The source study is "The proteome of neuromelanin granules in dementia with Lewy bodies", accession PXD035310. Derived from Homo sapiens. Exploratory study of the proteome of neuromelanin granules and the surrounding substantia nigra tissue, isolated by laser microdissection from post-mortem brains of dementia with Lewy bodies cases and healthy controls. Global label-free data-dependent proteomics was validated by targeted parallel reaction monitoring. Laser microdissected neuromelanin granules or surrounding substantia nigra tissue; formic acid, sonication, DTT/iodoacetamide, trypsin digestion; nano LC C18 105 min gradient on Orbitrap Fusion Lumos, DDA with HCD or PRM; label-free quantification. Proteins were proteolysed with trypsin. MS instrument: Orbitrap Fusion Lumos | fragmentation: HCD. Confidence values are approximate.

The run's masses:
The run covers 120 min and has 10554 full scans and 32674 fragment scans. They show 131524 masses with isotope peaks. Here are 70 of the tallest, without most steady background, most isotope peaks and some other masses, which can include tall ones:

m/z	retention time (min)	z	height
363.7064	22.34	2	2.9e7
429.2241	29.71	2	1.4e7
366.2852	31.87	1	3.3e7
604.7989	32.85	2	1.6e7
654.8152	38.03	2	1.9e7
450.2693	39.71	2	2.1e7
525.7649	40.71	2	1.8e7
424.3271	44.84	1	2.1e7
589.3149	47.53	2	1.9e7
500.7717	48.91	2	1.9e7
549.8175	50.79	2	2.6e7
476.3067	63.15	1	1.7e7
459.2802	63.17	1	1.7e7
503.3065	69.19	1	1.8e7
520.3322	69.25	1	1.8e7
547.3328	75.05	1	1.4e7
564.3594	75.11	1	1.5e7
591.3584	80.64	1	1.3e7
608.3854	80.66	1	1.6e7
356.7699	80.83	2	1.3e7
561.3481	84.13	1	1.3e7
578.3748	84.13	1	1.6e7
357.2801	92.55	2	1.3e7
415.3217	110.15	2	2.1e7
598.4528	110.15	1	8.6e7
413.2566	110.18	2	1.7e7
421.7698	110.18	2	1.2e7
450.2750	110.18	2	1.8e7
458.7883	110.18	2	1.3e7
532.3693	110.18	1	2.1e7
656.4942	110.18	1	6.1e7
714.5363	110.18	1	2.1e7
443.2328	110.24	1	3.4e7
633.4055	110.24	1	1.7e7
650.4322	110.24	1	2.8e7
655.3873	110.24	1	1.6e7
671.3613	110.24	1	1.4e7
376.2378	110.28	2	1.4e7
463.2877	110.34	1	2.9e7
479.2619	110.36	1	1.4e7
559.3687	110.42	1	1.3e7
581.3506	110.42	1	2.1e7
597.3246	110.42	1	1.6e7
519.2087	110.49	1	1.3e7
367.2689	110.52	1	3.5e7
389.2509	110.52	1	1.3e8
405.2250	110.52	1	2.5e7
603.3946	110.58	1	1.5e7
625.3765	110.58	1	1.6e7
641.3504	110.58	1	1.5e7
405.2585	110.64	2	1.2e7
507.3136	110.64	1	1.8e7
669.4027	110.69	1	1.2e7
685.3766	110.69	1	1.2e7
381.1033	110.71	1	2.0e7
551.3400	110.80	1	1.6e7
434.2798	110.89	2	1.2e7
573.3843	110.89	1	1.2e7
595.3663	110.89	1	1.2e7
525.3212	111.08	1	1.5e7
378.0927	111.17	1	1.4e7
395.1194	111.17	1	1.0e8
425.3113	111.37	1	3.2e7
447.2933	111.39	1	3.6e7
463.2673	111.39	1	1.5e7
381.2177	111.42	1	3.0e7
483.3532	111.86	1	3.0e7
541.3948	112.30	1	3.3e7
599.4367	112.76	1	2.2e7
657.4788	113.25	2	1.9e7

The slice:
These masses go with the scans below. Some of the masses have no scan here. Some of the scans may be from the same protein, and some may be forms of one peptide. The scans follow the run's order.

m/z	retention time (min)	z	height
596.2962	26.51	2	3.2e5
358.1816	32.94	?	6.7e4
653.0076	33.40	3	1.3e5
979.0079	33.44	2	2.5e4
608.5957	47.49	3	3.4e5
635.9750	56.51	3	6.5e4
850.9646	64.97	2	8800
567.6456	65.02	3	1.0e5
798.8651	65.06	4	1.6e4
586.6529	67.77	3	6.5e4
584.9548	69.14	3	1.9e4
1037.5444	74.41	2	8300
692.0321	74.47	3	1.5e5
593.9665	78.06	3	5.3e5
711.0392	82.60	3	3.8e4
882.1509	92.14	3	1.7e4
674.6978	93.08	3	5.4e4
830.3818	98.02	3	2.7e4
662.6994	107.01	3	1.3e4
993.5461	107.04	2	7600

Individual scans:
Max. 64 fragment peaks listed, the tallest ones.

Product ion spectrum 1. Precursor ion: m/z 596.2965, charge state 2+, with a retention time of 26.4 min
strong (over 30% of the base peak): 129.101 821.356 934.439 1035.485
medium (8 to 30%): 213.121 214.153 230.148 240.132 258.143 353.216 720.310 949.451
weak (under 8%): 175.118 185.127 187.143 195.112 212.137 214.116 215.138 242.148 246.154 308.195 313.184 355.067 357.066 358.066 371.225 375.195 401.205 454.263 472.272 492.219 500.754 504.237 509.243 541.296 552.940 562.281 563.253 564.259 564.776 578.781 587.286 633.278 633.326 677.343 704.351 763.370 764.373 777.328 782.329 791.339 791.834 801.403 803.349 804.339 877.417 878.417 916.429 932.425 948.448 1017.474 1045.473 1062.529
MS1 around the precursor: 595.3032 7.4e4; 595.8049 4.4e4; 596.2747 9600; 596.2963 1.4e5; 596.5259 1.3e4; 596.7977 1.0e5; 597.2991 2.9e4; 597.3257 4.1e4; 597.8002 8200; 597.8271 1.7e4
Ions assigned: 129.101 (a(1)), 175.118 (y(1)), 187.143 (TL-CO internal), 215.138 (TL internal), 230.148 (a(2)), 240.132 (b(2)-H2O), 246.154 (y(2)), 258.143 (b(2)), 353.216 (b(3)-H2O), 371.225 (b(3)), 375.195 (y(3)), 454.263 (b(4)-H2O), 472.272 (b(4)), 504.237 (y(4)), 509.243 (y(9)-H2O++), 541.296 (b(5)-H2O), 587.286 (parent-H2O++), 633.278 (y(5)), 720.310 (y(6)), 803.349 (y(7)-H2O), 821.356 (y(7)), 916.429 (y(8)-H2O), 934.439 (y(8)), 1017.474 (b(9)), 1035.485 (y(9))
Interpretation: (cam)-VTLTSEEEAR
Chance of being right: 75%
Alternative assignments: another sequence or form (confidence 25%)
Source protein: L-lactate dehydrogenase A chain (LDHA, P00338), if the peptide is right

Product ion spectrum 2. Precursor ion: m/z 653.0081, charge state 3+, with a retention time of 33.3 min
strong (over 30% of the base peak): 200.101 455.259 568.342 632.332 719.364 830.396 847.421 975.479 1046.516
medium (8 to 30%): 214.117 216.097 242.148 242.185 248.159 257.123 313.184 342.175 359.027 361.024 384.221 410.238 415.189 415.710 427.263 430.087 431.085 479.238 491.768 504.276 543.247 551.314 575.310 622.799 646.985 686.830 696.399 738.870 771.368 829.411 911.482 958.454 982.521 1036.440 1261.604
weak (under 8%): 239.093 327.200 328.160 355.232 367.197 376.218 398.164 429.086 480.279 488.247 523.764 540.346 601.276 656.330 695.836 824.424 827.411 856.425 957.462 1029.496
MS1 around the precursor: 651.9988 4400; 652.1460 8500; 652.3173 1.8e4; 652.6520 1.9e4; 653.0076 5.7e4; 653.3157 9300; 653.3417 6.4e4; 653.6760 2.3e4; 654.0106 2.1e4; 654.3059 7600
Ions assigned: 200.101 (AQ internal), 214.117 (b(3)), 216.097 (QS internal), 242.148 (QL internal), 248.159 (y(2)), 257.123 (QQ internal), 313.184 (AQL internal), 328.160 (QAQ internal), 342.175 (b(4)), 355.232 (QLL internal), 376.218 (y(3)), 384.221 (AAQL internal), 415.189 (QSQA internal), 427.263 (a(5)), 455.259 (b(5)), 479.238 (y(9)-H2O++), 488.247 (y(9)++), 504.276 (y(4)), 523.764 (y(10)++), 540.346 (a(6)), 551.314 (b(6)-NH3), 568.342 (b(6)), 575.310 (y(5)), 622.799 (y(12)-NH3++), 632.332 (y(6)), 696.399 (b(7)), 719.364 (y(7)), 829.411 (y(8)-H2O), 830.396 (y(8)-NH3), 847.421 (y(8)), 911.482 (b(9)), 957.462 (y(9)-H2O), 958.454 (y(9)-NH3), 975.479 (y(9)), 982.521 (b(10)), 1029.496 (y(10)-NH3), 1046.516 (y(10)), 1261.604 (y(12))
Interpretation: AAAQLLQSQAQQSGAQQTK
Chance of being right: 99%
Source protein: Septin-11 (SEPTIN11, Q9NVA2)

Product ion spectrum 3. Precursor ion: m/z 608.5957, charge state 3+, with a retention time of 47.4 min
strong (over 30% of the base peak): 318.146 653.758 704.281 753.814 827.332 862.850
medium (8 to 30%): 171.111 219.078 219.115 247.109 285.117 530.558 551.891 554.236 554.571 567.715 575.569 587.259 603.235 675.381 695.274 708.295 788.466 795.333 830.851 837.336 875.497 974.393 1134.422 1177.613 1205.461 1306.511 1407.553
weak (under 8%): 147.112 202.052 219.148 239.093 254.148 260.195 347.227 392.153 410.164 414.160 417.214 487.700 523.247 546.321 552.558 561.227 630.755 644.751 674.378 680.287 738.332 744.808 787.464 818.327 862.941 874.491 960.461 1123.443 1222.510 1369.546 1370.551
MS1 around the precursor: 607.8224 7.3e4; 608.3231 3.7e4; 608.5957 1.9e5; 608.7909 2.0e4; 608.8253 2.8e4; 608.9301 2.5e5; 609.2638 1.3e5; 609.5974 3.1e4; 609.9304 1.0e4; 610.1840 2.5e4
Ions assigned: 171.111 (b(2)), 219.078 (AM(ox) internal), 219.115 (M(ox)V-CO internal), 247.109 (M(ox)V internal), 254.148 (b(3)-CH4SO), 285.117 (y(2)), 318.146 (b(3)), 410.164 (y(6)-H2O++), 414.160 (y(3)), 417.214 (b(4)), 487.700 (y(7)++), 551.891 (y(13)+++), 561.227 (y(4)), 567.715 (y(8)++), 575.569 (y(14)+++), 587.259 (parent-CH4SO+++), 603.235 (y(9)++), 644.751 (y(10)-H2O++), 653.758 (y(10)++), 695.274 (y(11)-H2O++), 704.281 (y(11)++), 708.295 (y(5)), 744.808 (y(12)-H2O++), 753.814 (y(12)++), 795.333 (y(13)-CH4SO++), 818.327 (y(13)-H2O++), 827.332 (y(13)++), 830.851 (y(14)-CH4SO++), 837.336 (y(6)), 862.850 (y(14)++), 974.393 (y(7)), 1134.422 (y(8)), 1205.461 (y(9)), 1306.511 (y(10)), 1407.553 (y(11))
Interpretation: VAM(ox)VTTAC(cam)HEFFEHE
Chance of being right: 99%
Source protein: Protein S100-B (S100B, P04271)

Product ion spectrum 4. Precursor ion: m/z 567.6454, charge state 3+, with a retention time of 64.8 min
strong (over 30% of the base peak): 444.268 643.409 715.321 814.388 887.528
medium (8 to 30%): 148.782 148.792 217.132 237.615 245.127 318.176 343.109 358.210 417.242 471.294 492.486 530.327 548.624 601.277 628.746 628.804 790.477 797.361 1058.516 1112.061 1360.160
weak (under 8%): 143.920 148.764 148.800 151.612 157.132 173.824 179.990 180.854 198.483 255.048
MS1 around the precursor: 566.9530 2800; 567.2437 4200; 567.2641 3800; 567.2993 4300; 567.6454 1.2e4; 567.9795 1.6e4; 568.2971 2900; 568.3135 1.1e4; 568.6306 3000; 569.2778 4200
Ions assigned: 217.132 (PF-CO internal), 245.127 (PF internal), 318.176 (y(3)), 358.210 (PFL internal), 417.242 (y(4)), 444.268 (y(8)++), 471.294 (PFLL internal), 530.327 (y(5)), 601.277 (b(5)), 643.409 (y(6)), 715.321 (b(6)), 790.477 (y(7)), 797.361 (b(7)-NH3), 814.388 (b(7)), 887.528 (y(8)), 1058.516 (b(9))
Interpretation: VKEDENVPFLLVGNK
Chance of being right: 99%
Source protein: Ras-related protein Ral-A (RALA, P11233)

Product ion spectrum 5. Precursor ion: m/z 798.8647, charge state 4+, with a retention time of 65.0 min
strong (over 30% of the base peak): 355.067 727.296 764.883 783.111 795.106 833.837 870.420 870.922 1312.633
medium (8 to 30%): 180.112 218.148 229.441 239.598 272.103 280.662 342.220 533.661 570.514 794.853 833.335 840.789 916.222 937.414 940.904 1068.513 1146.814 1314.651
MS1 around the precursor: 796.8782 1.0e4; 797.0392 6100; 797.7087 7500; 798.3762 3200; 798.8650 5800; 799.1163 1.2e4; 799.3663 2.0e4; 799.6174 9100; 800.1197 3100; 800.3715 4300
Ions assigned: 218.148 (y(2)), 272.103 (b(2)), 727.296 (b(12)++), 833.335 (b(14)++), 833.837 (b(14)++ 13C), 870.420 (y(15)++), 870.922 (y(15)++ 13C), 940.904 (b(16)++), 1068.513 (y(9)), 1312.633 (y(11))
Interpretation: C(pyrocam)KLEEM(ox)GFKDTDPDSKPFSLQETYEAK
Chance of being right: 40%
Alternative assignments: another sequence or form (confidence 60%)
Source protein: Septin-11 (SEPTIN11, Q9NVA2) (or a close relative), if the peptide is right

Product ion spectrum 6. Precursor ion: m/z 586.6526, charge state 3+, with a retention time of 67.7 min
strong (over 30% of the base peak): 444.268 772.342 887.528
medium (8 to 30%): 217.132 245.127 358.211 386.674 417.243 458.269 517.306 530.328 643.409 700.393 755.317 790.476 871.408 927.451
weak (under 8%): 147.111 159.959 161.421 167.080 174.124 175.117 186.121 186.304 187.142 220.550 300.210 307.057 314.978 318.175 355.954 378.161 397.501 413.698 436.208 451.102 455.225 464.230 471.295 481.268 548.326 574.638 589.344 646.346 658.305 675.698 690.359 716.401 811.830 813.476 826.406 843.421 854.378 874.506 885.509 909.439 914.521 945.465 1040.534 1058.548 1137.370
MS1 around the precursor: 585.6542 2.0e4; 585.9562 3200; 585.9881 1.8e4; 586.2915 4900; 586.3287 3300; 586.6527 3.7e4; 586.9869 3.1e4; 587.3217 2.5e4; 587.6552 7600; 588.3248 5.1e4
Against scan 4, the neutral mass is about 57.02 Da heavier. Recurring here: scan 4's y(3), y(4), y(5), y(6), y(7), y(8) and y(8)++. Shifted by that mass: scan 4's b(5) to 658.305, b(6) to 772.342, b(7) to 871.408.
Ions assigned: 147.111 (y(1)), 217.132 (PF-CO internal), 245.127 (PF internal), 318.175 (y(3)), 358.211 (PFL internal), 378.161 (b(6)-NH3++), 386.674 (b(6)++), 417.243 (y(4)), 436.208 (b(7)++), 444.268 (y(8)++), 471.295 (PFLL internal), 530.328 (y(5)), 643.409 (y(6)), 658.305 (b(5)), 755.317 (b(6)-NH3), 772.342 (b(6)), 790.476 (y(7)), 854.378 (b(7)-NH3), 871.408 (b(7)), 887.528 (y(8))
Interpretation: (cam)-VKEDENVPFLLVGNK
Chance of being right: 55%
Alternative assignments: VK(cam)EDENVPFLLVGNK (confidence 5%); VKED(cam)ENVPFLLVGNK (confidence 5%); another sequence or form (confidence 35%)
These differ only in where the modification sits.
Source protein: Ras-related protein Ral-A (RALA, P11233), if the peptide is right

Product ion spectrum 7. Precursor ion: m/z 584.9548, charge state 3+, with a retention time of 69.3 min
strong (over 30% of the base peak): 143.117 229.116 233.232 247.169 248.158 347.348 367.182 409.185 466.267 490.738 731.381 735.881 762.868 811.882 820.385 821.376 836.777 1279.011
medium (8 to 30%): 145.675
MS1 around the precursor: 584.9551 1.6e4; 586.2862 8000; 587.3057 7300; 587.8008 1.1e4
Ions assigned: 229.116 (b(2)), 409.185 (y(3)), 762.868 (y(12)++), 811.882 (y(13)-NH3++), 820.385 (y(13)++)
Interpretation: LDVEKELEM(ox)QISM(ox)R
Chance of being right: 60%
Alternative assignments: another sequence or form (confidence 40%)
Source protein: Protein RUFY3 (RUFY3, Q7L099), if the peptide is right

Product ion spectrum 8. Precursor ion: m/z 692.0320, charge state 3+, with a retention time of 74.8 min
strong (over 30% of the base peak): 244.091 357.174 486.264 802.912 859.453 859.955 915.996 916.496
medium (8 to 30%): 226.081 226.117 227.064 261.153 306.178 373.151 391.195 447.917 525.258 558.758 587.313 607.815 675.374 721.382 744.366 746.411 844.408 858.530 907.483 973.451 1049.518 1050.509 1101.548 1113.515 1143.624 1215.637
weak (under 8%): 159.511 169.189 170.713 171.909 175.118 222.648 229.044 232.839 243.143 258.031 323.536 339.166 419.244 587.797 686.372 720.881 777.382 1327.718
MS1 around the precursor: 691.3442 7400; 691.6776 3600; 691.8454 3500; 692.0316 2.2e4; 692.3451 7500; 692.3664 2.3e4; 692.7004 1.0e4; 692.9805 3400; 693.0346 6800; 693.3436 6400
Ions assigned: 226.081 (b(2)-H2O), 226.117 (PQ internal), 227.064 (b(2)-NH3), 243.143 (y(2)-H2O), 244.091 (b(2)), 261.153 (y(2)), 339.166 (b(3)-H2O), 357.174 (b(3)), 391.195 (IYN internal), 486.264 (y(4)), 587.313 (y(5)), 607.815 (y(10)++), 721.382 (y(12)++), 802.912 (y(13)++), 844.408 (y(7)), 859.453 (y(14)++), 859.955 (y(14)++ 13C), 907.483 (y(15)-NH3++), 915.996 (y(15)++), 916.496 (y(15)++ 13C), 973.451 (y(8)), 1101.548 (y(9)), 1327.718 (y(11))
Interpretation: DQLIYNLLKEEQTPQNK
Chance of being right: 99%
Source protein: L-lactate dehydrogenase A chain (LDHA, P00338)

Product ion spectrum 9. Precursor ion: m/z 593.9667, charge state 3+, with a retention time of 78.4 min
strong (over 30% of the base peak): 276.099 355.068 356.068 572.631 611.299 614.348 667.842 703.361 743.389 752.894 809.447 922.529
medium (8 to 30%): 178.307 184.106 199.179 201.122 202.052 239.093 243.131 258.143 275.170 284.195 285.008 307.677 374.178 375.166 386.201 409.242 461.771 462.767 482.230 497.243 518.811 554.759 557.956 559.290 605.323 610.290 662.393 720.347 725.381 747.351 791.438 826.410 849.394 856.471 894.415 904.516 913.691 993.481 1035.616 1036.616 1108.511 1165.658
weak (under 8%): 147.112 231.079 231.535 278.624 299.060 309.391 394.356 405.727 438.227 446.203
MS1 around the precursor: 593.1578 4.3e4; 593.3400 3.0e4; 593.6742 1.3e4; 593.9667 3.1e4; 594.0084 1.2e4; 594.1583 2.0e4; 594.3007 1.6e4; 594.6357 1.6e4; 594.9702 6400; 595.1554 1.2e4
Ions assigned: 276.099 (b(2)), 284.195 (VAL internal), 374.178 (y(6)++), 375.166 (b(3)), 446.203 (b(4)), 482.230 (y(4)), 497.243 (y(8)++), 554.759 (y(9)++), 559.290 (b(5)), 572.631 (parent-CH4SO+++), 610.290 (y(5)), 611.299 (y(10)++), 667.842 (y(11)++), 703.361 (y(12)++), 747.351 (y(6)), 752.894 (y(13)++), 826.410 (y(14)++), 894.415 (y(7)), 993.481 (y(8)), 1108.511 (y(9))
Interpretation: (cam)-AM(ox)VALIDVFHQYSGR
Chance of being right: 80%
Alternative assignments: another sequence or form (confidence 20%)
Source protein: Protein S100-B (S100B, P04271), if the peptide is right

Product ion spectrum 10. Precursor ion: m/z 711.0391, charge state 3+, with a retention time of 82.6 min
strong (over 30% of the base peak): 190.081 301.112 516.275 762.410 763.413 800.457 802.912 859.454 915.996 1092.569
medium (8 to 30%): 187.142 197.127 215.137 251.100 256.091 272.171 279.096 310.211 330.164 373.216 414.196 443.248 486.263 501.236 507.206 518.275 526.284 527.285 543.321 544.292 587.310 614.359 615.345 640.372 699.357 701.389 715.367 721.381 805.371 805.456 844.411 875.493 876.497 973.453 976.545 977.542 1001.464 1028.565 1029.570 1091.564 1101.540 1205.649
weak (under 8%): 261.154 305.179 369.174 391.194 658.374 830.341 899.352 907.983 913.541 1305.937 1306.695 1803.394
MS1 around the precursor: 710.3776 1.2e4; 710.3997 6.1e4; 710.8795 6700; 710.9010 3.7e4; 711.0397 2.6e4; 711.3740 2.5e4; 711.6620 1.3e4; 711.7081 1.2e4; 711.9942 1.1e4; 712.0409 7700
Compared with scan 8, the neutral mass is about 57.02 Da heavier. Shared peaks include scan 8's y(5), y(7), y(8), y(9), y(12)++, y(13)++, y(14)++ and y(15)++. Moved by the same mass: that scan's b(2) to 301.112, b(3) to 414.196.
Ions assigned: 261.154 (y(2)), 301.112 (b(2)), 391.194 (IYN internal), 414.196 (b(3)), 486.263 (y(4)), 587.310 (y(5)), 715.367 (y(6)), 721.381 (y(12)++), 802.912 (y(13)++), 844.411 (y(7)), 859.454 (y(14)++), 915.996 (y(15)++), 973.453 (y(8)), 1101.540 (y(9))
Interpretation: (cam)-DQLIYNLLKEEQTPQNK
Chance of being right: 55%
Alternative assignments: D(cam)QLIYNLLKEEQTPQNK (confidence 15%); another sequence or form (confidence 30%)
These differ only in where the modification sits.
Source protein: L-lactate dehydrogenase A chain (LDHA, P00338), if the peptide is right

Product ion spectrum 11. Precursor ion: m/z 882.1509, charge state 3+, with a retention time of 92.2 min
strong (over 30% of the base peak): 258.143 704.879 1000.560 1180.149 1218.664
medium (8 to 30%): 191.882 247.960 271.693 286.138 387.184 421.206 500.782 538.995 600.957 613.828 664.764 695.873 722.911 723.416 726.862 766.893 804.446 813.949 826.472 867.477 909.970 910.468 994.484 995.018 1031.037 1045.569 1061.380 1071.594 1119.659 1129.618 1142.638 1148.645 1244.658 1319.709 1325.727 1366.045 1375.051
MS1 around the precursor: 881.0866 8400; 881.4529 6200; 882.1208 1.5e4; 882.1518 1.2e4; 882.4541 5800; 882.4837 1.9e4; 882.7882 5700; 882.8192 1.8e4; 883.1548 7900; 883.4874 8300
Ions assigned: 258.143 (a(2)), 286.138 (b(2)), 387.184 (b(3)), 500.782 (y(9)++), 613.828 (b(11)++), 704.879 (b(13)-H2O++), 804.446 (y(7)), 826.472 (b(7)), 1000.560 (y(9)), 1071.594 (y(10)), 1129.618 (y(21)++), 1180.149 (y(22)++), 1218.664 (y(11)), 1244.658 (y(23)++), 1319.709 (y(12))
Interpretation: (cam)-VETGILRPGM(ox)VVTFAPVNITTEVK
Chance of being right: 20%
Alternative assignments: (cam)-VETGILRP(ox)GMVVTFAPVNITTEVK (confidence 15%); another sequence or form (confidence 65%)
These differ only in where the modification sits.
Source protein: Elongation factor 1-alpha 2 (EEF1A2, Q05639), if the peptide is right

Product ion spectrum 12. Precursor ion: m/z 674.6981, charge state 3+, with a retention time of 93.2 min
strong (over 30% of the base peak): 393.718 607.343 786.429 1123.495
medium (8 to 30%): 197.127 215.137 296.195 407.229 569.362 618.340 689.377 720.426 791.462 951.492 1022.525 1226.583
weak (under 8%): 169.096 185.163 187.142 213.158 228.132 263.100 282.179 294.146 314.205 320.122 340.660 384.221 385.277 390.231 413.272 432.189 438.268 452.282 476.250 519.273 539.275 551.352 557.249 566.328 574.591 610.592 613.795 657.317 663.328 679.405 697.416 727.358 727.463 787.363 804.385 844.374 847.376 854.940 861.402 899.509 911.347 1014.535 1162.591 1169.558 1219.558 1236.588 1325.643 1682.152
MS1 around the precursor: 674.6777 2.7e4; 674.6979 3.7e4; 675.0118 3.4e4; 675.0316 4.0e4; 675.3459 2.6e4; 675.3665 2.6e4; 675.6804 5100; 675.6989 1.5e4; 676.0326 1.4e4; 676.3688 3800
Ions assigned: 187.142 (a(2)), 197.127 (b(2)-H2O), 215.137 (b(2)), 228.132 (VGA internal), 294.146 (y(2)), 296.195 (b(3)-H2O), 314.205 (b(3)), 385.277 (a(4)), 407.229 (y(3)), 413.272 (b(4)), 432.189 (C(cam)AIS internal), 452.282 (b(5)-H2O), 476.250 (y(8)++), 551.352 (b(6)-H2O), 569.362 (b(6)), 607.343 (y(5)), 613.795 (y(11)++), 663.328 (y(12)++), 679.405 (b(8)-H2O), 697.416 (b(8)), 720.426 (y(6)), 727.358 (y(14)++), 727.463 (y(7)-CH4SO), 791.462 (y(7)), 854.940 (y(17)++), 951.492 (y(8)), 1022.525 (y(9)), 1162.591 (y(11)-CH4SO), 1169.558 (y(10)), 1226.583 (y(11)), 1325.643 (y(12))
Interpretation: ITVVGVGAVGM(ox)AC(cam)AISILM(ox)K
Chance of being right: 99%
Source protein: L-lactate dehydrogenase A chain (LDHA, P00338)
Probable co-eluting peptide: LVSQDNFGFDLPAVEAATK [z=3] - 213.158 (b(2)), 390.231 (y(4)), 519.273 (y(5)), 618.340 (y(6)), 657.317 (b(6)), 689.377 (y(7)), 786.429 (y(8)), 804.385 (b(7)), 861.402 (b(8)), 899.509 (y(9)), 1014.535 (y(10)), 1123.495 (b(10))

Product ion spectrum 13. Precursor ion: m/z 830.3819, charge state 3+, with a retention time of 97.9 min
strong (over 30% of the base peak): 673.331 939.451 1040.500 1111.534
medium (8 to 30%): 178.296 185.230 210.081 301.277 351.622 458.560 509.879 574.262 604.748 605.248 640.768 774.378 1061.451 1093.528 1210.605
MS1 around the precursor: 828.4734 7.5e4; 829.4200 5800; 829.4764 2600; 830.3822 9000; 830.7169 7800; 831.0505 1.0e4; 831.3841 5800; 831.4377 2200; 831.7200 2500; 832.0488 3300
Ions assigned: 574.262 (b(5)), 673.331 (b(6)), 774.378 (b(7)), 939.451 (y(8)), 1040.500 (y(9)), 1061.451 (b(10)), 1093.528 (y(10)-H2O), 1111.534 (y(10)), 1210.605 (y(11))
Interpretation: (cam)-VSC(cam)LGVTDDGM(ox)AVATGSWDSFLK
Chance of being right: 40%
Alternative assignments: another sequence or form (confidence 60%)
Source protein: Guanine nucleotide-binding protein G(I)/G(S)/G(T) subunit beta-1 (GNB1, P62873) (or a close relative), if the peptide is right

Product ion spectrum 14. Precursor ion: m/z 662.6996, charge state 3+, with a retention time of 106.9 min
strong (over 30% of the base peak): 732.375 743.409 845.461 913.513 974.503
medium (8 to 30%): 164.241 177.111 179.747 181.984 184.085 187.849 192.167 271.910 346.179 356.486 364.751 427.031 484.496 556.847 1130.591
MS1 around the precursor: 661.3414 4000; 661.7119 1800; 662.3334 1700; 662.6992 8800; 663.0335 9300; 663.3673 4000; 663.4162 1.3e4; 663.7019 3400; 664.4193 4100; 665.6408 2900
Ions assigned: 346.179 (b(3)), 732.375 (y(6)), 743.409 (b(8)), 845.461 (y(7)), 913.513 (b(10)), 974.503 (y(8)), 1130.591 (y(10))
Interpretation: M(ox)VVIGAGVIGVELGSVWQR
Chance of being right: 90%
Source protein: Dihydrolipoyl dehydrogenase, mitochondrial (DLD, P09622)

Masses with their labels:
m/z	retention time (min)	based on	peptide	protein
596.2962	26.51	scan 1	(cam)-VTLTSEEEAR (uncertain)	LDHA, if the peptide is right
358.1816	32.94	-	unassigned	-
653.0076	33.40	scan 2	AAAQLLQSQAQQSGAQQTK	SEPTIN11
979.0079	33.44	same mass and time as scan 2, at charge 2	AAAQLLQSQAQQSGAQQTK	SEPTIN11
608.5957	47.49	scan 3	VAM(ox)VTTAC(cam)HEFFEHE	S100B
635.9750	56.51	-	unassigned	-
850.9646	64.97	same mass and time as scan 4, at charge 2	VKEDENVPFLLVGNK	RALA
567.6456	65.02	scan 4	VKEDENVPFLLVGNK	RALA
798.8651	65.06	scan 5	C(pyrocam)KLEEM(ox)GFKDTDPDSKPFSLQETYEAK (only a guess)	SEPTIN11 (or a close relative), if the peptide is right
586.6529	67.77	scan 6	(cam)-VKEDENVPFLLVGNK (uncertain)	RALA, if the peptide is right
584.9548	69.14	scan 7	LDVEKELEM(ox)QISM(ox)R (uncertain)	RUFY3, if the peptide is right
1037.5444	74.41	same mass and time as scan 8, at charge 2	DQLIYNLLKEEQTPQNK	LDHA
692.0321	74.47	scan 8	DQLIYNLLKEEQTPQNK	LDHA
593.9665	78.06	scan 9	(cam)-AM(ox)VALIDVFHQYSGR (uncertain)	S100B, if the peptide is right
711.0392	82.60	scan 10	(cam)-DQLIYNLLKEEQTPQNK (uncertain)	LDHA, if the peptide is right
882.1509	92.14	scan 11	(cam)-VETGILRPGM(ox)VVTFAPVNITTEVK (only a guess)	EEF1A2, if the peptide is right
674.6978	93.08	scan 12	ITVVGVGAVGM(ox)AC(cam)AISILM(ox)K	LDHA
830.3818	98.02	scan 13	(cam)-VSC(cam)LGVTDDGM(ox)AVATGSWDSFLK (only a guess)	GNB1 (or a close relative), if the peptide is right
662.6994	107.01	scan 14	M(ox)VVIGAGVIGVELGSVWQR	DLD
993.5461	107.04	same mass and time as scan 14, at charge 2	M(ox)VVIGAGVIGVELGSVWQR	DLD

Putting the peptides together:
- Scans 8 and 12: 2 peptides of L-lactate dehydrogenase A chain (LDHA, P00338). These scans cover residues 6-42 of its 332 residues. Scans 1 and 10 may belong here too.